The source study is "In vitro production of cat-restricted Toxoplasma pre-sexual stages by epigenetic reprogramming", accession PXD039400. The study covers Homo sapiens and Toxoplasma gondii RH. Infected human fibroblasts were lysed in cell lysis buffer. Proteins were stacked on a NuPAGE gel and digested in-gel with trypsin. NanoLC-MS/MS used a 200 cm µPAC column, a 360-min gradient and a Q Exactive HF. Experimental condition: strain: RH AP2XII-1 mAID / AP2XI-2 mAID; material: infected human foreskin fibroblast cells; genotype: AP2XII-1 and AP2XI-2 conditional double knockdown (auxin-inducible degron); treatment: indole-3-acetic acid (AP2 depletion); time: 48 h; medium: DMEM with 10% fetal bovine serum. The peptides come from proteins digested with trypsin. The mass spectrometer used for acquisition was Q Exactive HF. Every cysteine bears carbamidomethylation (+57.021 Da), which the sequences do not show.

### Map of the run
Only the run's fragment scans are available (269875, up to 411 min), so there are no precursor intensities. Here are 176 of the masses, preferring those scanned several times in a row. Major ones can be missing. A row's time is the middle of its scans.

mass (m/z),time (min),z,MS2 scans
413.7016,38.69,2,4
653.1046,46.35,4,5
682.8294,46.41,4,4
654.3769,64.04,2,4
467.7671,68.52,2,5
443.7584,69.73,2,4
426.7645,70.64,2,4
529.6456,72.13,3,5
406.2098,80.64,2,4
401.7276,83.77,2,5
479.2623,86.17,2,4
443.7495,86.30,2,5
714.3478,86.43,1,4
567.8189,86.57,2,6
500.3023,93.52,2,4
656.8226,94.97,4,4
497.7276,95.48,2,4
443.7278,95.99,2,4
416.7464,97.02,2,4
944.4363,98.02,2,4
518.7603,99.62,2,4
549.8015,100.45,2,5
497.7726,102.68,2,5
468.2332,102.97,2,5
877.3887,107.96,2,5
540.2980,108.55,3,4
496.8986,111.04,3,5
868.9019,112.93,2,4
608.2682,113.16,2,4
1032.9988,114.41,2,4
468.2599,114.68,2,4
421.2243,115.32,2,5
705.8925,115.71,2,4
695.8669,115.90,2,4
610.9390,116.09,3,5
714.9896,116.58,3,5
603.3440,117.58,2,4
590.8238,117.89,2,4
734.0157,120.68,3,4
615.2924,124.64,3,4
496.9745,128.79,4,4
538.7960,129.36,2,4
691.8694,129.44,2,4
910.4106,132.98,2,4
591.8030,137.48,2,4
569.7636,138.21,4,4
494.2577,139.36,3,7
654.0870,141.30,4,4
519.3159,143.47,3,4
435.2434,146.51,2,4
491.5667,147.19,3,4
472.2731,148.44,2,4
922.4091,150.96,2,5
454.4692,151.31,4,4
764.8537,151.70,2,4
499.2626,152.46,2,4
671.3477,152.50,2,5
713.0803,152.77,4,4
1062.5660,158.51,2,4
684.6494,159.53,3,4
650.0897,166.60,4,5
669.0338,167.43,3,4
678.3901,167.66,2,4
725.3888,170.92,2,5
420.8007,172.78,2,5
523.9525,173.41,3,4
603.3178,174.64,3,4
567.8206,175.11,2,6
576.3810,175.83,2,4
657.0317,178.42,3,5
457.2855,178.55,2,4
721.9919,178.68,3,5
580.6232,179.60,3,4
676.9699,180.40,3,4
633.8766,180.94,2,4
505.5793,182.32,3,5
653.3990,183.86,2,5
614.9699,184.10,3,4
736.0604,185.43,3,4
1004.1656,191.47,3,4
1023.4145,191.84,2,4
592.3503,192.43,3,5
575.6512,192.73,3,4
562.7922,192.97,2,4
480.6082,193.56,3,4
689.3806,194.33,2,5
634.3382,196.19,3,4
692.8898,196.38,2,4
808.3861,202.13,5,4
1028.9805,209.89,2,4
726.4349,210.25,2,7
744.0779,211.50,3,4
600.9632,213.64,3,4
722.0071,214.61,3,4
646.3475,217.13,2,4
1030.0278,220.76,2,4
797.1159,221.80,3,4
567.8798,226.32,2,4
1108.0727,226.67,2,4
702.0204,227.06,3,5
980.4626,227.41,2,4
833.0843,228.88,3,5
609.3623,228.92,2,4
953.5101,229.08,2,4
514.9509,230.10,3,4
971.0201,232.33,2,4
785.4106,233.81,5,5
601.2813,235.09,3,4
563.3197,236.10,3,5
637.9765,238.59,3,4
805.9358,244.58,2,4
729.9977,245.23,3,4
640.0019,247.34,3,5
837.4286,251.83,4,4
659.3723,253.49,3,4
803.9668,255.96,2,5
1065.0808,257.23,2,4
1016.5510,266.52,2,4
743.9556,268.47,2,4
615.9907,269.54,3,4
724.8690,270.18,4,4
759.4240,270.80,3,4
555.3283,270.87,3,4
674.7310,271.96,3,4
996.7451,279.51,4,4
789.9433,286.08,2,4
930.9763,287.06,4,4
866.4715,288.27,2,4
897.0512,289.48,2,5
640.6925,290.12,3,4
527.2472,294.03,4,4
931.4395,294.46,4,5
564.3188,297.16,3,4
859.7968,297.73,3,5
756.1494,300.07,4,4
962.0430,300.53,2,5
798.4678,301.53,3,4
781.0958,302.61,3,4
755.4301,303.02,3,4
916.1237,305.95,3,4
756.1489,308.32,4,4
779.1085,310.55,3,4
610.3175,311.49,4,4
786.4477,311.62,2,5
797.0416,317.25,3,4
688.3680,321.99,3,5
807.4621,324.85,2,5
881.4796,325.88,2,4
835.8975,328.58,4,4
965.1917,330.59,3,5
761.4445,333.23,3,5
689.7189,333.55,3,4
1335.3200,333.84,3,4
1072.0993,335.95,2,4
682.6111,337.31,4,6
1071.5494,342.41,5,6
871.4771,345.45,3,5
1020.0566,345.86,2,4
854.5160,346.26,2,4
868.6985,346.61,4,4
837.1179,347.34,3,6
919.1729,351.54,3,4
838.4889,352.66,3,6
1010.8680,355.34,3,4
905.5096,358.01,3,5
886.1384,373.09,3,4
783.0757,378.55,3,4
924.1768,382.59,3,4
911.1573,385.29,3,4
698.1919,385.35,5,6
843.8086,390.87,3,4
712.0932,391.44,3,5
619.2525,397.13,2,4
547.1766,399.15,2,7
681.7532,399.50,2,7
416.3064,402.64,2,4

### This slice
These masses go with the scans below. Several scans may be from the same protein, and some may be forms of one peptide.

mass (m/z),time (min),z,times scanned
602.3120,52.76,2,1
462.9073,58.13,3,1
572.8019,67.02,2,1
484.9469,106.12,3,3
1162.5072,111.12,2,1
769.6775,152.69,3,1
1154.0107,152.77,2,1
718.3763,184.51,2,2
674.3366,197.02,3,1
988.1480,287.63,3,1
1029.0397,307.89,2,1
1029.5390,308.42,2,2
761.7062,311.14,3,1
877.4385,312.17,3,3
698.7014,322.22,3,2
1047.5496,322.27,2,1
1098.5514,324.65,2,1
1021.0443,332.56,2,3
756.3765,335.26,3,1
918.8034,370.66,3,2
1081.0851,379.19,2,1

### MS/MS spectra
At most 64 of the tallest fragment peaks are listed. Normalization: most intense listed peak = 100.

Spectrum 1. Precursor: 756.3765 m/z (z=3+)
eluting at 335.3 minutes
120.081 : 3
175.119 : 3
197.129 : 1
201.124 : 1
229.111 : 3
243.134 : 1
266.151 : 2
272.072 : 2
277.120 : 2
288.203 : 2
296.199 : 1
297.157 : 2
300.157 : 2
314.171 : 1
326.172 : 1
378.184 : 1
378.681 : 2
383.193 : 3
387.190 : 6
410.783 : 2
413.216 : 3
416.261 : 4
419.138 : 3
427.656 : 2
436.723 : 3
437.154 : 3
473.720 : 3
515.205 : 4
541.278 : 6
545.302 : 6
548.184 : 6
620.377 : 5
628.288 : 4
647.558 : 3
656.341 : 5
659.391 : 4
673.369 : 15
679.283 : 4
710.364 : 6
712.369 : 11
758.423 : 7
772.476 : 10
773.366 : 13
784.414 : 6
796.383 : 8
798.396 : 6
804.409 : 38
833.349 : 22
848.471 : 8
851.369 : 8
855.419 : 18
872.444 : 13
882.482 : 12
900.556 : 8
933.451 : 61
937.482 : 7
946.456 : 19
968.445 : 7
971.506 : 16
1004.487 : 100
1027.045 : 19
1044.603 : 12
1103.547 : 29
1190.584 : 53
Matched peaks: 175.12: y1 +R, 288.20: y2 +L, 416.26: y3 +Q, 545.30: y4 +E, 673.37: y5 +Q, 804.41: y6 +M, 933.45: y7 +E, 1004.49: y8 +A, 1103.55: y9 +V, 1190.58: y10 +S, 437.15: b3 +ECF, 679.28: b5 +EL, 851.37: b7 +AT, 656.34: y5-NH3, 272.07: b2-H2O, 419.14: b3-H2O, 548.18: b4-H2O, 833.35: b7-H2O, 201.12: internal LS, 243.13: internal EL, 277.12: internal FE, 300.16: internal VAE, 314.17: internal ELA, 387.19: internal SVAE, 120.08: immonium F
Top hit: ECFELATLLSVAEMQEQLR, confident
Protein: 26S proteasome regulatory particle non-ATPase subunit, putative (BN1205_001250, A0A125YZ90, Toxoplasma gondii)

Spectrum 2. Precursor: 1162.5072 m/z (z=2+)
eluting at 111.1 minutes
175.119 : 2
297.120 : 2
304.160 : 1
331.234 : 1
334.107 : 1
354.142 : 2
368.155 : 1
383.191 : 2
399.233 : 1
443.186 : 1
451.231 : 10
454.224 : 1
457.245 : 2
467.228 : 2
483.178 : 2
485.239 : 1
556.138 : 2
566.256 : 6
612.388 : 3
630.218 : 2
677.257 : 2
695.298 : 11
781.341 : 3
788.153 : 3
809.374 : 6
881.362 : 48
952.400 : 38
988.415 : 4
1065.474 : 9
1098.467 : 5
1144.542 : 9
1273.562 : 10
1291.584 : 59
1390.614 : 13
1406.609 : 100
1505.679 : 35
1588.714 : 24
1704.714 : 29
Matched peaks: 175.12: y1 +R, 304.16: y2 +E, 451.23: y3 +F, 566.26: y4 +D, 695.30: y5 +E, 881.36: y7 +GE, 952.40: y8 +A, 1065.47: y9 +L, 1291.58: y11 +EP, 1406.61: y12 +D, 1505.68: y13 +V, 485.24: b6, 1144.54: y10-H2O, 1273.56: y11-H2O, 1588.71: y14-CH4SO, 467.23: b6-H2O, 334.11: internal ADM(ox)
Top hit: GLEGGAADM(ox)VDEPLAGEEDFER picked at isotope +1, confident
Protein: 26S proteasome regulatory particle non-ATPase subunit, putative (BN1205_001250, A0A125YZ90, Toxoplasma gondii)

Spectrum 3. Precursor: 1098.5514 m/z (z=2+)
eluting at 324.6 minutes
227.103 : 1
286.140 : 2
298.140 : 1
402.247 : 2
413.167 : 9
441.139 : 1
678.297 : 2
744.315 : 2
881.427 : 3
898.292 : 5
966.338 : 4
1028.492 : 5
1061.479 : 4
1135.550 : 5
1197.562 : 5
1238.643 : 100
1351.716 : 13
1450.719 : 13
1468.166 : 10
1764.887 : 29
Matched peaks: 881.43: y7, 1028.49: y8 +F, 1238.64: y10 +PL, 1351.72: y11 +I, 286.14: b3 +LDG, 227.10: internal PE, 298.14: internal PEA, 413.17: internal PEAD
Top hit: LDGFPEADIPLFQFSCIAR, fairly confident
Protein: Synaptobrevin protein (TGRH88_061980, A0A7J6JVR2, Toxoplasma gondii)

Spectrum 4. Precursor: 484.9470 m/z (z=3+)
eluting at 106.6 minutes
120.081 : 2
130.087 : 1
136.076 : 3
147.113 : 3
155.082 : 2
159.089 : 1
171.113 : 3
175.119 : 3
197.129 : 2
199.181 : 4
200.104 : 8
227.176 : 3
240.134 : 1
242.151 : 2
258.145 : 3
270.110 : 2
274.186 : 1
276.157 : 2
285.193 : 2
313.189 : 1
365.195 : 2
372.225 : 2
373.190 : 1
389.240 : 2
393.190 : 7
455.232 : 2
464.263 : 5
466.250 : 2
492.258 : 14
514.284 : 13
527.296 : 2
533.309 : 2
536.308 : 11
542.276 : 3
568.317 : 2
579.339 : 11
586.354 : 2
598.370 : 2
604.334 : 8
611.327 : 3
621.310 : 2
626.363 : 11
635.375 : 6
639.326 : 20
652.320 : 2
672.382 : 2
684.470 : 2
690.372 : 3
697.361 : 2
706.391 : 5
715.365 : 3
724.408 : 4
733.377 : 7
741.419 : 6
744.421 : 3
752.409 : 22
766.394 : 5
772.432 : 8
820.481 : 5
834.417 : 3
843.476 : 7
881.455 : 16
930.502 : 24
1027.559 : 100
Matched peaks: 147.11: y1 +K, 276.16: y2 +E, 389.24: y3 +I, 536.31: y4 +F, 635.38: y5 +V, 772.43: y6 +H, 843.48: y7 +A, 930.50: y8 +S, 1027.56: y9 +P, 514.28: y9++, 171.11: b2 +IG, 242.15: b3 +A, 313.19: b4 +A, 130.09: y1-NH3, 258.15: y2-H2O, 285.19: a4, 200.10: internal GAA, 393.19: internal PSAH, 492.26: internal PSAHV, 639.33: internal PSAHVF, 120.08: immonium F
Top hit: IGAALPSAHVFIEK, confident
Protein: 26S proteasome regulatory particle non-ATPase subunit, putative (BN1205_001250, A0A125YZ90, Toxoplasma gondii)

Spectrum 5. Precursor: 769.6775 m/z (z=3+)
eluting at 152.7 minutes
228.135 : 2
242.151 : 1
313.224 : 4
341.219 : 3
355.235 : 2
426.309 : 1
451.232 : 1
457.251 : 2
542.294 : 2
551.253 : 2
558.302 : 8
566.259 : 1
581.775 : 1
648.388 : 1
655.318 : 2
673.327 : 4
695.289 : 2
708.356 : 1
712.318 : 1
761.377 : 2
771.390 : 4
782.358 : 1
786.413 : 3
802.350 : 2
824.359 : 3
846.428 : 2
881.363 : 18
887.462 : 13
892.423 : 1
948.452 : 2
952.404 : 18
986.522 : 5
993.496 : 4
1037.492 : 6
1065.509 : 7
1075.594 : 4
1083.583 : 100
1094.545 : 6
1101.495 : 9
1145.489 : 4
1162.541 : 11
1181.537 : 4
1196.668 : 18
Matched peaks: 451.23: y3 +FER, 566.26: y4 +D, 881.36: y7 +GEE, 952.40: y8 +A, 1162.54: y10 +PL, 581.78: y10++, 802.35: b9, 1145.49: b12 +VDE, 242.15: internal LAG
Top hit: GLEGGAADMVDEPLAGEEDFER, fairly confident
Protein: 26S proteasome regulatory particle non-ATPase subunit, putative (BN1205_001250, A0A125YZ90, Toxoplasma gondii)
Further peaks fit a co-eluting peptide: VAGILPVTLDTPANR, 2+, precursor 768.94. Ions: 228.14: b3, 341.22: b4, 457.25: y4, 558.30: y5, 673.33: y6, 786.41: y7, 887.46: y8, 1083.58: y10, 1196.67: y11

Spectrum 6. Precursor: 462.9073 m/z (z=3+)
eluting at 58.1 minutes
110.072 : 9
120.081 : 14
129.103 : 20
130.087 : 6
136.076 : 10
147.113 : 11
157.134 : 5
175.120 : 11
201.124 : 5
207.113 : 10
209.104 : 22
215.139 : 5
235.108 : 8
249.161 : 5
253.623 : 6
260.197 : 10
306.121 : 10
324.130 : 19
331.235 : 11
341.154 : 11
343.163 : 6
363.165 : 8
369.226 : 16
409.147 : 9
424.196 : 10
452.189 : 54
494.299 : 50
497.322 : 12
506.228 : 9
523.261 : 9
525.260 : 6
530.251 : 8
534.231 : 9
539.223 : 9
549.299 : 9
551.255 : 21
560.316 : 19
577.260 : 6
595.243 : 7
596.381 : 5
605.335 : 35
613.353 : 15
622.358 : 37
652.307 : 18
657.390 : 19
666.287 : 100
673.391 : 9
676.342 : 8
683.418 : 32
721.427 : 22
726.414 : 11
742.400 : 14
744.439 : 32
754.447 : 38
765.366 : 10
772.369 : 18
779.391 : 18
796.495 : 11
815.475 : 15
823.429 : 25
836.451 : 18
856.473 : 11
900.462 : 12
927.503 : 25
Matched peaks: 147.11: y1 +K, 260.20: y2 +L, 331.24: y3 +A, 494.30: y4 +Y, 622.36: y5 +Q, 721.43: y6 +V, 836.45: y7 +D, 209.10: b2 +AH, 324.13: b3 +D, 452.19: b4 +Q, 551.26: b5 +V, 666.29: b6 +D, 129.10: y1-H2O, 130.09: y1-NH3, 605.34: y5-NH3, 306.12: b3-H2O, 534.23: b5-NH3, 424.20: a4, 523.26: a5, 207.11: internal YA-CO, 235.11: internal YA, 343.16: internal DQV, 363.17: internal QYA, 506.23: internal DVQY, 110.07: immonium H, 136.08: immonium Y
Top hit: AHDQVDVQYALK, confident
Protein: 26S proteasome regulatory particle non-ATPase subunit, putative (BN1205_001250, A0A125YZ90, Toxoplasma gondii)

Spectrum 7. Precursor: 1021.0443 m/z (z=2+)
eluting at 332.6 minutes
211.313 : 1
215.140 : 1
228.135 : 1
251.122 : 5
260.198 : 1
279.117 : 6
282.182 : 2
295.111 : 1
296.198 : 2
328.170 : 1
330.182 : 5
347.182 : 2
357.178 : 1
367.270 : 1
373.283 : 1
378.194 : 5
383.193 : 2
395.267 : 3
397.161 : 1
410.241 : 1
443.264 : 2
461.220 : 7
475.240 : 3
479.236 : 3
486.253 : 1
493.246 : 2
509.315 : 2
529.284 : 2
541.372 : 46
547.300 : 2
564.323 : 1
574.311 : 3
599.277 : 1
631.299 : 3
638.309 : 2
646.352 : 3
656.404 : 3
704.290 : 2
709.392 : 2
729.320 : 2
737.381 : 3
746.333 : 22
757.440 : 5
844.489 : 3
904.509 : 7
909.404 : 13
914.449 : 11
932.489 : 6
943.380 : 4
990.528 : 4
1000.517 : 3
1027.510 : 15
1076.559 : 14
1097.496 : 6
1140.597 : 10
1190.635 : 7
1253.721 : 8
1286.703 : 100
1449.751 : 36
Matched peaks: 260.20: y2 +LK, 373.28: y3 +L, 541.37: y5 +PA, 656.40: y6 +D, 757.44: y7 +T, 904.51: y8 +F, 1076.56: y10 +GD, 1286.70: y12 +PL, 1449.75: y13 +Y, 279.12: b2 +MF, 479.24: b4 +VT, 461.22: b4-H2O, 574.31: b5-H2O, 737.38: b6-H2O, 251.12: a2, 215.14: internal TL, 282.18: internal PAL, 383.19: internal PLGD, 395.27: internal PALL
Top hit: MFVTLYPLGDFTDPALLK, confident
Protein: 26S proteasome regulatory particle non-ATPase subunit, putative (BN1205_001250, A0A125YZ90, Toxoplasma gondii)

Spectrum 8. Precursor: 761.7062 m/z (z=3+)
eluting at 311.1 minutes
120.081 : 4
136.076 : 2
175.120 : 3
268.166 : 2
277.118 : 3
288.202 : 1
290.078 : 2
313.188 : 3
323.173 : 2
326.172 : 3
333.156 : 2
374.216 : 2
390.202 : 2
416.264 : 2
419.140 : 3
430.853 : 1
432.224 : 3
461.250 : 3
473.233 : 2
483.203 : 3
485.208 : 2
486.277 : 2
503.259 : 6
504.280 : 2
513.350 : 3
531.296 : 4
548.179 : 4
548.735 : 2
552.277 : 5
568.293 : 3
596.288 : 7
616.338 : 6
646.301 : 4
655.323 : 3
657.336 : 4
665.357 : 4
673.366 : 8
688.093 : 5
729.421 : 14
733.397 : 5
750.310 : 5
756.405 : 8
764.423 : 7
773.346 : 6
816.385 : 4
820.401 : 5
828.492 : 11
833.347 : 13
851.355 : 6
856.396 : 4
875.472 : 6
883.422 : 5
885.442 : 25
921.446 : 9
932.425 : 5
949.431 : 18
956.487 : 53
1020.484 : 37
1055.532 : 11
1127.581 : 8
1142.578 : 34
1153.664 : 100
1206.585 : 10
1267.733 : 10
Against scan 1, the neutral mass is about 15.99 Da heavier. The peaks in common include scan 1's b7, y1, y2, y3 and y5. Shifted by that mass: scan 1's y6 to 820.40, y7 to 949.43, y8 to 1020.48, y10 to 1206.59.
Matched peaks: 175.12: y1 +R, 288.20: y2 +L, 416.26: y3 +Q, 673.37: y5 +QE, 820.40: y6 +M(ox), 949.43: y7 +E, 1020.48: y8 +A, 1206.59: y10 +SV, 290.08: b2 +EC, 750.31: b6, 851.36: b7 +T, 756.41: y6-CH4SO, 885.44: y7-CH4SO, 932.43: y7-NH3, 956.49: y8-CH4SO, 1142.58: y10-CH4SO, 419.14: b3-H2O, 548.18: b4-H2O, 833.35: b7-H2O, 390.20: internal FEL, 120.08: immonium F
Top hit: ECFELATLLSVAEM(ox)QEQLR, confident
Protein: 26S proteasome regulatory particle non-ATPase subunit, putative (BN1205_001250, A0A125YZ90, Toxoplasma gondii)
Further peaks fit a co-eluting peptide: VVNFAPGPACLPVEVLLEAQR, 3+, precursor 760.41. Ions: 313.19: b3, 374.22: y3, 503.26: y4, 531.30: b5, 828.49: y7, 1153.66: y10

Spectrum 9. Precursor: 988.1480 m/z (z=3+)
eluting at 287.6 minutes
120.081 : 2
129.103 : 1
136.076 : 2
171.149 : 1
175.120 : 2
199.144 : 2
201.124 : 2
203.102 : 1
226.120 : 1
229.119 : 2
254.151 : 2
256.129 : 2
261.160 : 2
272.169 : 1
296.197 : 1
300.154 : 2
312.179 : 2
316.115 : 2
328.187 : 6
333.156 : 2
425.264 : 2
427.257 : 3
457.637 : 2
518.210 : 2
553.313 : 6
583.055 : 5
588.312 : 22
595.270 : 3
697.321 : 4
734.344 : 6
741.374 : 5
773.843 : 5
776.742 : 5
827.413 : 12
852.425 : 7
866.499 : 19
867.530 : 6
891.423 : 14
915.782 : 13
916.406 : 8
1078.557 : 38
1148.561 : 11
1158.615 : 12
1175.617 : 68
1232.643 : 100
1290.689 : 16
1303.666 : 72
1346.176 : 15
Matched peaks: 175.12: y1 +R, 312.18: y2 +H, 425.26: y3 +L, 553.31: y4 +Q, 866.50: y7 +EAI, 1078.56: y9 +PD, 1175.62: y10 +P, 588.31: y10++, 1232.64: y11 +G, 1303.67: y12 +A, 203.10: b2 +TT, 518.21: b5 +AED, 256.13: b3-H2O, 201.12: internal SL, 226.12: internal AGP, 229.12: internal DI, 300.15: internal DIA, 316.12: internal AED, 333.16: internal ANF, 120.08: immonium F, 136.08: immonium Y
Top hit: TTAEDIANFFEGYSLAGPPDEAIQLHR, fairly confident
Protein: RNA recognition motif-containing protein (BN1205_013035, A0A125YVN8, Toxoplasma gondii)

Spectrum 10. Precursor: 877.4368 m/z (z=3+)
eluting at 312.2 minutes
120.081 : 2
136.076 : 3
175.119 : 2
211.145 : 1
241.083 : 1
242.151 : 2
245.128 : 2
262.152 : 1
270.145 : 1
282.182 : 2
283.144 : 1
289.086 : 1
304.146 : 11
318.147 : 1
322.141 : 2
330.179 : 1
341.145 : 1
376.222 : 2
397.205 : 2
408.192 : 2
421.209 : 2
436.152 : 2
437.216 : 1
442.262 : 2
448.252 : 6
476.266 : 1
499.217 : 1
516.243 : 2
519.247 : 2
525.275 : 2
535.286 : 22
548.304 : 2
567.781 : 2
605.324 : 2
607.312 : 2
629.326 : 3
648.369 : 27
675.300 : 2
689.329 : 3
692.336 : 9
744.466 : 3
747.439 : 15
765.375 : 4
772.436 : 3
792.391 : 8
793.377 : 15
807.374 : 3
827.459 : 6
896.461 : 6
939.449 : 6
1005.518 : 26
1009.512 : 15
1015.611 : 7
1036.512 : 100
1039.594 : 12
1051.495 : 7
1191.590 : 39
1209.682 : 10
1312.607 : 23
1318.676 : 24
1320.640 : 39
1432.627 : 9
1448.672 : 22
Matched peaks: 175.12: y1 +R, 262.15: y2 +S, 448.25: y4 +SV, 535.29: y5 +S, 648.37: y6 +L, 747.44: y7 +V, 1005.52: y9 +EE, 567.78: y10++ +E, 1191.59: y11 +G, 1320.64: y12 +E, 1448.67: y13 +Q, 322.14: b3 +GTY, 421.21: b4 +V, 605.32: b6 +LA, 245.13: y2-NH3, 1051.50: b10-H2O, 242.15: internal IQ, 376.22: internal YVL, 136.08: immonium Y
Top hit: GTYVLAEYTAIQEGEEEVLSSVSR, confident
Protein: Synaptobrevin protein (TGRH88_061980, A0A7J6JVR2, Toxoplasma gondii)

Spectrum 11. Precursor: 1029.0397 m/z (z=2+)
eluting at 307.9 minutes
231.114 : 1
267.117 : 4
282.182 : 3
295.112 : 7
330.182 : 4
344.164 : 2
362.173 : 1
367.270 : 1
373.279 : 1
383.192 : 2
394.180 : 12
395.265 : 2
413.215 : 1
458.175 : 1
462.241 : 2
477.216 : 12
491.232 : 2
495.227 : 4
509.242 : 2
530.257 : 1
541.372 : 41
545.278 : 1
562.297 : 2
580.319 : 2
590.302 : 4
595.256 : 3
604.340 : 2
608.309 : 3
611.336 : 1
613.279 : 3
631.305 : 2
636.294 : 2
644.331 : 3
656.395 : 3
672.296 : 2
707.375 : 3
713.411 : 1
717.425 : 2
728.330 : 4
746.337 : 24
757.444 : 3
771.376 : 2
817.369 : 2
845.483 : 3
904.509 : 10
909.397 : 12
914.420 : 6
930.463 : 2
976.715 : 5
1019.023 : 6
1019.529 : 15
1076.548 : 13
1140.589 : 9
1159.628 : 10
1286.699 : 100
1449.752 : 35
Compared with scan 7, the neutral mass is about 15.99 Da heavier. Recurring here: that scan's y3, y5, y6, y7, y8, y10, y12 and y13. Moved by the same mass: that scan's b2 to 295.11, b4 to 495.23.
Matched peaks: 373.28: y3 +LLK, 541.37: y5 +PA, 656.40: y6 +D, 757.44: y7 +T, 904.51: y8 +F, 1019.53: y9 +D, 1076.55: y10 +G, 1286.70: y12 +PL, 1449.75: y13 +Y, 295.11: b2 +M(ox)F, 394.18: b3 +V, 495.23: b4 +T, 608.31: b5 +L, 771.38: b6 +Y, 231.11: b2-CH4SO, 330.18: b3-CH4SO, 477.22: b4-H2O, 590.30: b5-H2O, 707.38: b6-CH4SO, 267.12: a2, 580.32: a5, 282.18: internal PAL, 383.19: internal PLGD, 395.27: internal PALL, 530.26: internal PLGDF, 631.31: internal PLGDFT
Top hit: M(ox)FVTLYPLGDFTDPALLK, confident
Protein: 26S proteasome regulatory particle non-ATPase subunit, putative (BN1205_001250, A0A125YZ90, Toxoplasma gondii)

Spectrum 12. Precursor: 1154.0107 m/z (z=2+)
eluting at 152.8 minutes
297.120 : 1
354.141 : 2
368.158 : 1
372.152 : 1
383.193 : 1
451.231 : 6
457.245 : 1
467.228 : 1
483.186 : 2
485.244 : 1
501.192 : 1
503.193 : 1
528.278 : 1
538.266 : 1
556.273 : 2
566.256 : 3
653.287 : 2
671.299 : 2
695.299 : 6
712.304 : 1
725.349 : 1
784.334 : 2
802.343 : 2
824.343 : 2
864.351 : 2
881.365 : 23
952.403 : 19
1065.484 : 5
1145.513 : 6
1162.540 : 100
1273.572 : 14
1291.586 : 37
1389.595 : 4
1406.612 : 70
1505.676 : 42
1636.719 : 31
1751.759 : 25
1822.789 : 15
The same neutral mass as scan 5, in a different charge state and at about the same time. The peaks in common include that scan's b9, y3, y4, y7, y8 and y10.
Matched peaks: 451.23: y3 +FER, 566.26: y4 +D, 695.30: y5 +E, 824.34: y6 +E, 881.37: y7 +G, 952.40: y8 +A, 1065.48: y9 +L, 1162.54: y10 +P, 1291.59: y11 +E, 1406.61: y12 +D, 1505.68: y13 +V, 1636.72: y14 +M, 1751.76: y15 +D, 1822.79: y16 +A, 556.27: b7, 671.30: b8 +D, 802.34: b9 +M, 1273.57: y11-H2O, 1389.60: y12-NH3, 467.23: b6-H2O, 538.27: b7-H2O, 653.29: b8-H2O, 784.33: b9-H2O, 528.28: a7
Top hit: GLEGGAADMVDEPLAGEEDFER, confident
Protein: 26S proteasome regulatory particle non-ATPase subunit, putative (BN1205_001250, A0A125YZ90, Toxoplasma gondii)

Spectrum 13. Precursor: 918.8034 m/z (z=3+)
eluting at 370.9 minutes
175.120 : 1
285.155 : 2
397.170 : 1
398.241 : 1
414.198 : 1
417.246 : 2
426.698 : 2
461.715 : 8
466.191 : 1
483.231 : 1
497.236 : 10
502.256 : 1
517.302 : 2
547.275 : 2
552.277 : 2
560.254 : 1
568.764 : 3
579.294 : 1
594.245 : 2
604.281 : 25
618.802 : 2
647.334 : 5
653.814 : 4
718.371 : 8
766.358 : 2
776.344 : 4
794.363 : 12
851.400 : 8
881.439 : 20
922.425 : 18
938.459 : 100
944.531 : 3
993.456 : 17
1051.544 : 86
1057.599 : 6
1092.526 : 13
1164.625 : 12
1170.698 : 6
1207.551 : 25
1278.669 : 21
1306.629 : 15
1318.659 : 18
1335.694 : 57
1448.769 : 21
Matched peaks: 175.12: y1 +R, 417.25: y3 +LE, 647.33: y5 +TE, 718.37: y6 +A, 881.44: y7 +Y, 938.46: y8 +G, 1051.54: y9 +I, 1164.63: y10 +L, 1278.67: y11 +N, 1335.69: y12 +G, 1448.77: y13 +I, 594.25: b5, 794.36: b7 +SI, 922.43: b8 +Q, 461.72: b8++, 993.46: b9 +A, 497.24: b9++, 1092.53: b10 +V, 1207.55: b11 +D, 604.28: b11++, 1306.63: b12 +V, 653.81: b12++, 1318.66: y12-NH3, 776.34: b7-H2O, 285.16: internal IGN, 398.24: internal IGNL, 414.20: internal QAVD
Top hit: APQHCSIQAVDVIGNLIGYATELER, confident
Protein: 26S proteasome regulatory particle non-ATPase subunit, putative (BN1205_001250, A0A125YZ90, Toxoplasma gondii)

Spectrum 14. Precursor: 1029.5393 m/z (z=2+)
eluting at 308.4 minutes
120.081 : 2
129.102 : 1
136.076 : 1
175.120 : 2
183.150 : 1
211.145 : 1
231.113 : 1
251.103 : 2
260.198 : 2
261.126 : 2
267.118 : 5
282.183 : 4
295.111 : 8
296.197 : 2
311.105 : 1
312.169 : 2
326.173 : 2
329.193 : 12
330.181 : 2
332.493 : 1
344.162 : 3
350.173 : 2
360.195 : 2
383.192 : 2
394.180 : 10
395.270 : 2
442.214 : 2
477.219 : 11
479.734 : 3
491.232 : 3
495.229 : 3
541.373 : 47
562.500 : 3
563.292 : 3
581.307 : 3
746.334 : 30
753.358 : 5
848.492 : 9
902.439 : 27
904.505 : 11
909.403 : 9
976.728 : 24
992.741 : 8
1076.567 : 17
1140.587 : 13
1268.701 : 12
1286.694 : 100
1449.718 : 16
Matched peaks: 260.20: y2 +LK, 541.37: y5 +PAL, 904.51: y8 +FTD, 1076.57: y10 +GD, 1286.69: y12 +PL, 295.11: b2 +M(ox)F, 394.18: b3 +V, 495.23: b4 +T, 129.10: y1-H2O, 1268.70: y12-H2O, 231.11: b2-CH4SO, 330.18: b3-CH4SO, 477.22: b4-H2O, 753.36: b6-H2O, 267.12: a2, 183.15: internal PL-CO, 211.15: internal PL, 261.13: internal YP, 282.18: internal PAL, 383.19: internal PLGD, 120.08: immonium F, 136.08: immonium Y
Top hit: M(ox)FVTLYPLGDFTDPALLK picked at isotope +1, fairly confident
Protein: 26S proteasome regulatory particle non-ATPase subunit, putative (BN1205_001250, A0A125YZ90, Toxoplasma gondii)

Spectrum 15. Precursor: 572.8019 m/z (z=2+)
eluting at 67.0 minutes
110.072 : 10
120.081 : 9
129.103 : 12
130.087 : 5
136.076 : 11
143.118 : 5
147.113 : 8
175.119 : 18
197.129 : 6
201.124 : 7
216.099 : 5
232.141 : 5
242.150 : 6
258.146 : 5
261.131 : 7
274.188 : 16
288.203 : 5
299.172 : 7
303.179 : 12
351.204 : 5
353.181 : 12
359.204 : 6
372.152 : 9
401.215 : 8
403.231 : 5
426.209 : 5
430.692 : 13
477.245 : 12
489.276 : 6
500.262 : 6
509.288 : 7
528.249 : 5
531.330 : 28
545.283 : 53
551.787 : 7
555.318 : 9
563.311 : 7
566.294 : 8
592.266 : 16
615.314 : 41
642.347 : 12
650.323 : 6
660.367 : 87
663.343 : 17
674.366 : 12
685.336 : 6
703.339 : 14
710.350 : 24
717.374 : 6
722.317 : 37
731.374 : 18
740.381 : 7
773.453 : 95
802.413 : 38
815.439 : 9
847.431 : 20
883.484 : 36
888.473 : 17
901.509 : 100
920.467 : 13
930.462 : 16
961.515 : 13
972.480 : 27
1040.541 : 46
Matched peaks: 175.12: y1 +R, 232.14: y2 +G, 531.33: y5 +SLV, 660.37: y6 +E, 773.45: y7 +I, 901.51: y8 +Q, 372.15: b3 +NEQ, 216.10: a2
Top hit: NEQIESLVGR, fairly confident
Protein: Synaptobrevin protein (TGRH88_061980, A0A7J6JVR2, Toxoplasma gondii)

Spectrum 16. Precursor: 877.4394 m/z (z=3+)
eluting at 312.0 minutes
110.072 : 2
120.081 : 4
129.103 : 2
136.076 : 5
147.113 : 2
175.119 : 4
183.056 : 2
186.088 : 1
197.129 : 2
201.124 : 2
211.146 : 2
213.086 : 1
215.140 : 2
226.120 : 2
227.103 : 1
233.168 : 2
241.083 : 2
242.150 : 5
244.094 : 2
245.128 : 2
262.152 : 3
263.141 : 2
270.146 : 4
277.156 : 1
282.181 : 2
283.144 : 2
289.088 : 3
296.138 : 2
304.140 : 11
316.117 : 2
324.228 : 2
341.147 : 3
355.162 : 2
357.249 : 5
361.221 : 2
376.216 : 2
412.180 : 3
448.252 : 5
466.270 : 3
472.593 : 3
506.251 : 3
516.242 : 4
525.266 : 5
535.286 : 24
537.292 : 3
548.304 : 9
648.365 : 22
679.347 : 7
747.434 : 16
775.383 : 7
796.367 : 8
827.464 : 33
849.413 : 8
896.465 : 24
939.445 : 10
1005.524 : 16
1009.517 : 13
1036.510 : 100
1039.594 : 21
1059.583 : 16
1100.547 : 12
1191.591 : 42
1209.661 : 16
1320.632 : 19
The same precursor as scan 10 and at about the same time. Shared peaks include scan 10's y2, y4, y5, y6, y7, y9, y11 and y12.
Matched peaks: 175.12: y1 +R, 262.15: y2 +S, 361.22: y3 +V, 448.25: y4 +S, 535.29: y5 +S, 648.37: y6 +L, 747.43: y7 +V, 1005.52: y9 +EE, 1191.59: y11 +GE, 1320.63: y12 +E, 245.13: y2-NH3, 316.12: internal EGE, 136.08: immonium Y
Top hit: GTYVLAEYTAIQEGEEEVLSSVSR, fairly confident
Protein: Synaptobrevin protein (TGRH88_061980, A0A7J6JVR2, Toxoplasma gondii)

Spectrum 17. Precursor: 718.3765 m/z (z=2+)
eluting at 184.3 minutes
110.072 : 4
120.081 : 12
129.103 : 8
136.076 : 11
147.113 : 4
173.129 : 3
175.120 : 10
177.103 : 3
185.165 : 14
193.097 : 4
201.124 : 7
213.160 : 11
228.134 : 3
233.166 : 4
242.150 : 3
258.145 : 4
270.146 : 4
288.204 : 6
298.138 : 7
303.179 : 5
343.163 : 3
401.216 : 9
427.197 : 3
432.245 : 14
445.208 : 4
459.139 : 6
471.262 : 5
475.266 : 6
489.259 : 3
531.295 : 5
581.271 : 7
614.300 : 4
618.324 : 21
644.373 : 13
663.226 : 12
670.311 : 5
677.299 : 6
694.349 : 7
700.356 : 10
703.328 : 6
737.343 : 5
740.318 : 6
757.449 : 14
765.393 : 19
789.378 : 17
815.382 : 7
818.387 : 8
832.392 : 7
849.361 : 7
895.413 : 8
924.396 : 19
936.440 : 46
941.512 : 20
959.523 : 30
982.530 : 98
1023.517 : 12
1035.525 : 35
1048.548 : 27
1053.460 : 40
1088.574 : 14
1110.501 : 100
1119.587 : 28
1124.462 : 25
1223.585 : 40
Matched peaks: 147.11: y1 +K, 432.25: y4 +GVE, 618.32: y5 +W, 765.39: y6 +F, 1110.50: y10, 1223.59: y11 +L, 213.16: b2 +VL, 129.10: y1-H2O, 258.15: y2-H2O, 185.17: a2, 242.15: internal LGA, 120.08: immonium F
Top hit: VLLGAGCFWGVEK, confident
Protein: peptide-methionine (S)-S-oxide reductase (BN1205_066540, B9PMF9, Toxoplasma gondii)

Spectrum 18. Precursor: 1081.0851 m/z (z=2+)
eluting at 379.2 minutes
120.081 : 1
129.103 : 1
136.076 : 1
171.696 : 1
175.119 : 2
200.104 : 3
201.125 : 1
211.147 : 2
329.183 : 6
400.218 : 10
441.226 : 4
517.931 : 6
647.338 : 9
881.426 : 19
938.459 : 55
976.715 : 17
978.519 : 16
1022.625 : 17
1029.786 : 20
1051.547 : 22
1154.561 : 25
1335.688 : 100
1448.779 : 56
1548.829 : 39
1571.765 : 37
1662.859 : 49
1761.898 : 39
Relative to scan 13, the neutral mass is about 593.23 Da lighter. Shared peaks include scan 13's y1, y5, y7, y8, y9, y12 and y13. Moved by the same mass: that scan's b7 to 201.13 (b2 here), b8 to 329.18 (b3 here), b9 to 400.22 (b4 here).
Matched peaks: 175.12: y1 +R, 647.34: y5, 881.43: y7 +YA, 938.46: y8 +G, 1051.55: y9 +I, 1335.69: y12 +GNL, 1448.78: y13 +I, 1662.86: y15 +DV, 201.13: b2 +SI, 329.18: b3 +Q, 400.22: b4 +A, 200.10: internal QA, 136.08: immonium Y
Top hit: SIQAVDVIGNLIGYATELER, confident
Protein: 26S proteasome regulatory particle non-ATPase subunit, putative (BN1205_001250, A0A125YZ90, Toxoplasma gondii)

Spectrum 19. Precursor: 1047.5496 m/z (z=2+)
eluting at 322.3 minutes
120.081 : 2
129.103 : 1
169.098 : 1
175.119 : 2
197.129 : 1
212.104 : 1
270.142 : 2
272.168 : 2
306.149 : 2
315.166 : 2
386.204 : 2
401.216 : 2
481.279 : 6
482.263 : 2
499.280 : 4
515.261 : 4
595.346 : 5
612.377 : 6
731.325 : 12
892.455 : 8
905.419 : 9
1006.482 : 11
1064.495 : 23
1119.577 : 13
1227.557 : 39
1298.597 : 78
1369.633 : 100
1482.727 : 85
Matched peaks: 175.12: y1 +R, 401.22: y3 +PE, 515.26: y4 +N, 731.33: y6 +SE, 1064.50: y9 +SFV, 1227.56: y10 +Y, 1298.60: y11 +A, 1369.63: y12 +A, 1482.73: y13 +L, 499.28: b5, 612.38: b6 +I, 481.28: b5-H2O, 482.26: b5-NH3, 595.35: b6-NH3, 212.10: internal NP, 315.17: internal LSN, 120.08: immonium F
Top hit: ALLSNILAAYSFVSENPER, confident
Protein: Protein eva-1 homolog A (EVA1A, Q9H8M9, Homo sapiens)

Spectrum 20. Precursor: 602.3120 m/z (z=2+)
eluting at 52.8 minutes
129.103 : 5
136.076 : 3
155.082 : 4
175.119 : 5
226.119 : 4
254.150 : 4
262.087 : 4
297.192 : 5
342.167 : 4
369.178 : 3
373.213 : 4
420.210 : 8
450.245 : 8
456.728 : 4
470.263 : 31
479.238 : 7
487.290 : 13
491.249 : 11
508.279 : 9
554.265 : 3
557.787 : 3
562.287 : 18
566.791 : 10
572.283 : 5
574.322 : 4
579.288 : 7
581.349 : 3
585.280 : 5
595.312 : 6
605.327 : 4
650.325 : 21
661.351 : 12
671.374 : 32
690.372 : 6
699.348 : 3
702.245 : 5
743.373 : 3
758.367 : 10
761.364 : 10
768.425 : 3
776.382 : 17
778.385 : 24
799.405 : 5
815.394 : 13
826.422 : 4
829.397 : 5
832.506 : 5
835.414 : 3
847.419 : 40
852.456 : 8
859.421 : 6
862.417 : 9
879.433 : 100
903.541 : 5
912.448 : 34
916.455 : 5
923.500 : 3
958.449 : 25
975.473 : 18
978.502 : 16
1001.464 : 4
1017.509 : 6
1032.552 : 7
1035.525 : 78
Matched peaks: 175.12: y1 +R, 450.25: y3 +FQ, 579.29: y4 +E, 650.33: y5 +A, 778.39: y6 +Q, 879.43: y7 +T, 978.50: y8 +V, 1035.53: y9 +G, 566.79: y10++ +P, 226.12: b3 +APG, 761.36: y6-NH3, 1017.51: y9-H2O, 557.79: y10-H2O++, 155.08: internal PG, 254.15: internal PGV
Top hit: APGVTQAEFQR, confident
Protein: 26S proteasome regulatory particle non-ATPase subunit, putative (BN1205_001250, A0A125YZ90, Toxoplasma gondii)

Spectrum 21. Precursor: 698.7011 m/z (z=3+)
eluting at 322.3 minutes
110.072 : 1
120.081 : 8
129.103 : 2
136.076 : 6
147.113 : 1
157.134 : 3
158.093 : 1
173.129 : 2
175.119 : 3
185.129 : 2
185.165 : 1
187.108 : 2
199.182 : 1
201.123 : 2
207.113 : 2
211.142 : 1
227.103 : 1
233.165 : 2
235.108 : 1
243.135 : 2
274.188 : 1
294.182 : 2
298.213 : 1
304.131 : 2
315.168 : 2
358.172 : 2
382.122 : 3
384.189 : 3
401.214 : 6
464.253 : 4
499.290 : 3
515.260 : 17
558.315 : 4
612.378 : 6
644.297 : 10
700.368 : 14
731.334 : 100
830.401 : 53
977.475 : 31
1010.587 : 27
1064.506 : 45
Same neutral mass as scan 19, in a different charge state and at about the same time. The peaks in common include that scan's b5, b6, y1, y3, y4, y6 and y9.
Matched peaks: 175.12: y1 +R, 401.21: y3 +PE, 515.26: y4 +N, 644.30: y5 +E, 731.33: y6 +S, 830.40: y7 +V, 977.48: y8 +F, 1064.51: y9 +S, 185.13: b2 +AL, 298.21: b3 +L, 499.29: b5 +SN, 612.38: b6 +I, 158.09: y1-NH3, 384.19: y3-NH3, 157.13: a2, 173.13: internal LS-CO, 187.11: internal VS, 201.12: internal LS, 207.11: internal AY-CO, 227.10: internal PE, 235.11: internal AY, 315.17: internal LSN, 120.08: immonium F, 136.08: immonium Y
Top hit: ALLSNILAAYSFVSENPER, confident
Protein: Protein eva-1 homolog A (EVA1A, Q9H8M9, Homo sapiens)

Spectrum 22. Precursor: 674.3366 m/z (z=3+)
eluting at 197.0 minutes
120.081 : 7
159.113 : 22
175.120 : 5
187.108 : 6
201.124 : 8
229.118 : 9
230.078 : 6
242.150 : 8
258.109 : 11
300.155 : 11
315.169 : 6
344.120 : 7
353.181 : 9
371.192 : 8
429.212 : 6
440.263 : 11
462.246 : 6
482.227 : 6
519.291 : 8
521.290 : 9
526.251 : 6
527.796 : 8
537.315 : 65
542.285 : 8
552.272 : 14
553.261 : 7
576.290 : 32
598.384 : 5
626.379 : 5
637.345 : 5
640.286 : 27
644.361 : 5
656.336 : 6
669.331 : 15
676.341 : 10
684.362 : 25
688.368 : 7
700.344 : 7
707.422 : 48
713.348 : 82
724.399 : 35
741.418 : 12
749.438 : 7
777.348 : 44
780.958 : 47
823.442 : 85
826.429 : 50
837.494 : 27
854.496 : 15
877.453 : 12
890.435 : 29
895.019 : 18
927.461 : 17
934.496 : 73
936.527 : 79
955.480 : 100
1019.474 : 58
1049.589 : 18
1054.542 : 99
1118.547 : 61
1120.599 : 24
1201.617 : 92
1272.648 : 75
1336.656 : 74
Matched peaks: 175.12: y1 +R, 526.25: y4 +FGM(ox), 640.29: y5 +N, 777.35: y6 +H, 890.44: y7 +I, 1019.47: y8 +E, 1118.55: y9 +V, 1336.66: y11 +AF, 187.11: b2 +SV, 315.17: b3 +Q, 462.25: y4-CH4SO, 576.29: y5-CH4SO, 713.35: y6-CH4SO, 955.48: y8-CH4SO, 1054.54: y9-CH4SO, 1201.62: y10-CH4SO, 1272.65: y11-CH4SO, 159.11: a2, 353.18: internal QEL-H2O, 371.19: internal QEL, 120.08: immonium F
Top hit: SVQELQAFVEIHNFGM(ox)R, confident
Protein: 26S proteasome regulatory particle non-ATPase subunit, putative (BN1205_001250, A0A125YZ90, Toxoplasma gondii)

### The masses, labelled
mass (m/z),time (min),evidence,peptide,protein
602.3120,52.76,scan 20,APGVTQAEFQR,"26S proteasome regulatory particle non-ATPase subunit, putative (A0A125YZ90)"
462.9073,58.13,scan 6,AHDQVDVQYALK,"26S proteasome regulatory particle non-ATPase subunit, putative (A0A125YZ90)"
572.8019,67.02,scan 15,NEQIESLVGR,Synaptobrevin protein (A0A7J6JVR2)
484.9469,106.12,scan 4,IGAALPSAHVFIEK,"26S proteasome regulatory particle non-ATPase subunit, putative (A0A125YZ90)"
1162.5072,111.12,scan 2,GLEGGAADM(ox)VDEPLAGEEDFER picked at isotope +1,"26S proteasome regulatory particle non-ATPase subunit, putative (A0A125YZ90)"
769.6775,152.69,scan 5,GLEGGAADMVDEPLAGEEDFER,"26S proteasome regulatory particle non-ATPase subunit, putative (A0A125YZ90)"
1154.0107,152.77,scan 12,GLEGGAADMVDEPLAGEEDFER,"26S proteasome regulatory particle non-ATPase subunit, putative (A0A125YZ90)"
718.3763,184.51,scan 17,VLLGAGCFWGVEK,peptide-methionine (S)-S-oxide reductase (B9PMF9)
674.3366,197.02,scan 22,SVQELQAFVEIHNFGM(ox)R,"26S proteasome regulatory particle non-ATPase subunit, putative (A0A125YZ90)"
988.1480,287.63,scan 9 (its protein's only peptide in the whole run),TTAEDIANFFEGYSLAGPPDEAIQLHR,RNA recognition motif-containing protein (A0A125YVN8) (rests on one peptide)
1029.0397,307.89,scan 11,M(ox)FVTLYPLGDFTDPALLK,"26S proteasome regulatory particle non-ATPase subunit, putative (A0A125YZ90)"
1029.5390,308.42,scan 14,M(ox)FVTLYPLGDFTDPALLK picked at isotope +1,"26S proteasome regulatory particle non-ATPase subunit, putative (A0A125YZ90)"
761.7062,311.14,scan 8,ECFELATLLSVAEM(ox)QEQLR,"26S proteasome regulatory particle non-ATPase subunit, putative (A0A125YZ90)"
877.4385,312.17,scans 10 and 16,GTYVLAEYTAIQEGEEEVLSSVSR,Synaptobrevin protein (A0A7J6JVR2)
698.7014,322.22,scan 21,ALLSNILAAYSFVSENPER,EVA1A
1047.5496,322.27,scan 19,ALLSNILAAYSFVSENPER,EVA1A
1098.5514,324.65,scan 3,LDGFPEADIPLFQFSCIAR,Synaptobrevin protein (A0A7J6JVR2)
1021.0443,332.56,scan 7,MFVTLYPLGDFTDPALLK,"26S proteasome regulatory particle non-ATPase subunit, putative (A0A125YZ90)"
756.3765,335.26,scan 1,ECFELATLLSVAEMQEQLR,"26S proteasome regulatory particle non-ATPase subunit, putative (A0A125YZ90)"
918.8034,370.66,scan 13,APQHCSIQAVDVIGNLIGYATELER,"26S proteasome regulatory particle non-ATPase subunit, putative (A0A125YZ90)"
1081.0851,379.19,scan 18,SIQAVDVIGNLIGYATELER,"26S proteasome regulatory particle non-ATPase subunit, putative (A0A125YZ90)"

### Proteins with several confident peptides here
- Scans 1, 2, 4, 5, 6, 7, 8, 11, 12, 13, 14, 18, 20 and 22: 9 peptides of 26S proteasome regulatory particle non-ATPase subunit, putative (BN1205_001250, A0A125YZ90, Toxoplasma gondii). These scans cover residues 2-12, 46-63, 71-111, 206-219, 235-246, 252-268 and 350-374 of its 376 residues.
- Scans 3, 10, 15 and 16: 3 peptides of Synaptobrevin protein (TGRH88_061980, A0A7J6JVR2, Toxoplasma gondii). These scans cover residues 27-69 and 192-201 of its 262 residues.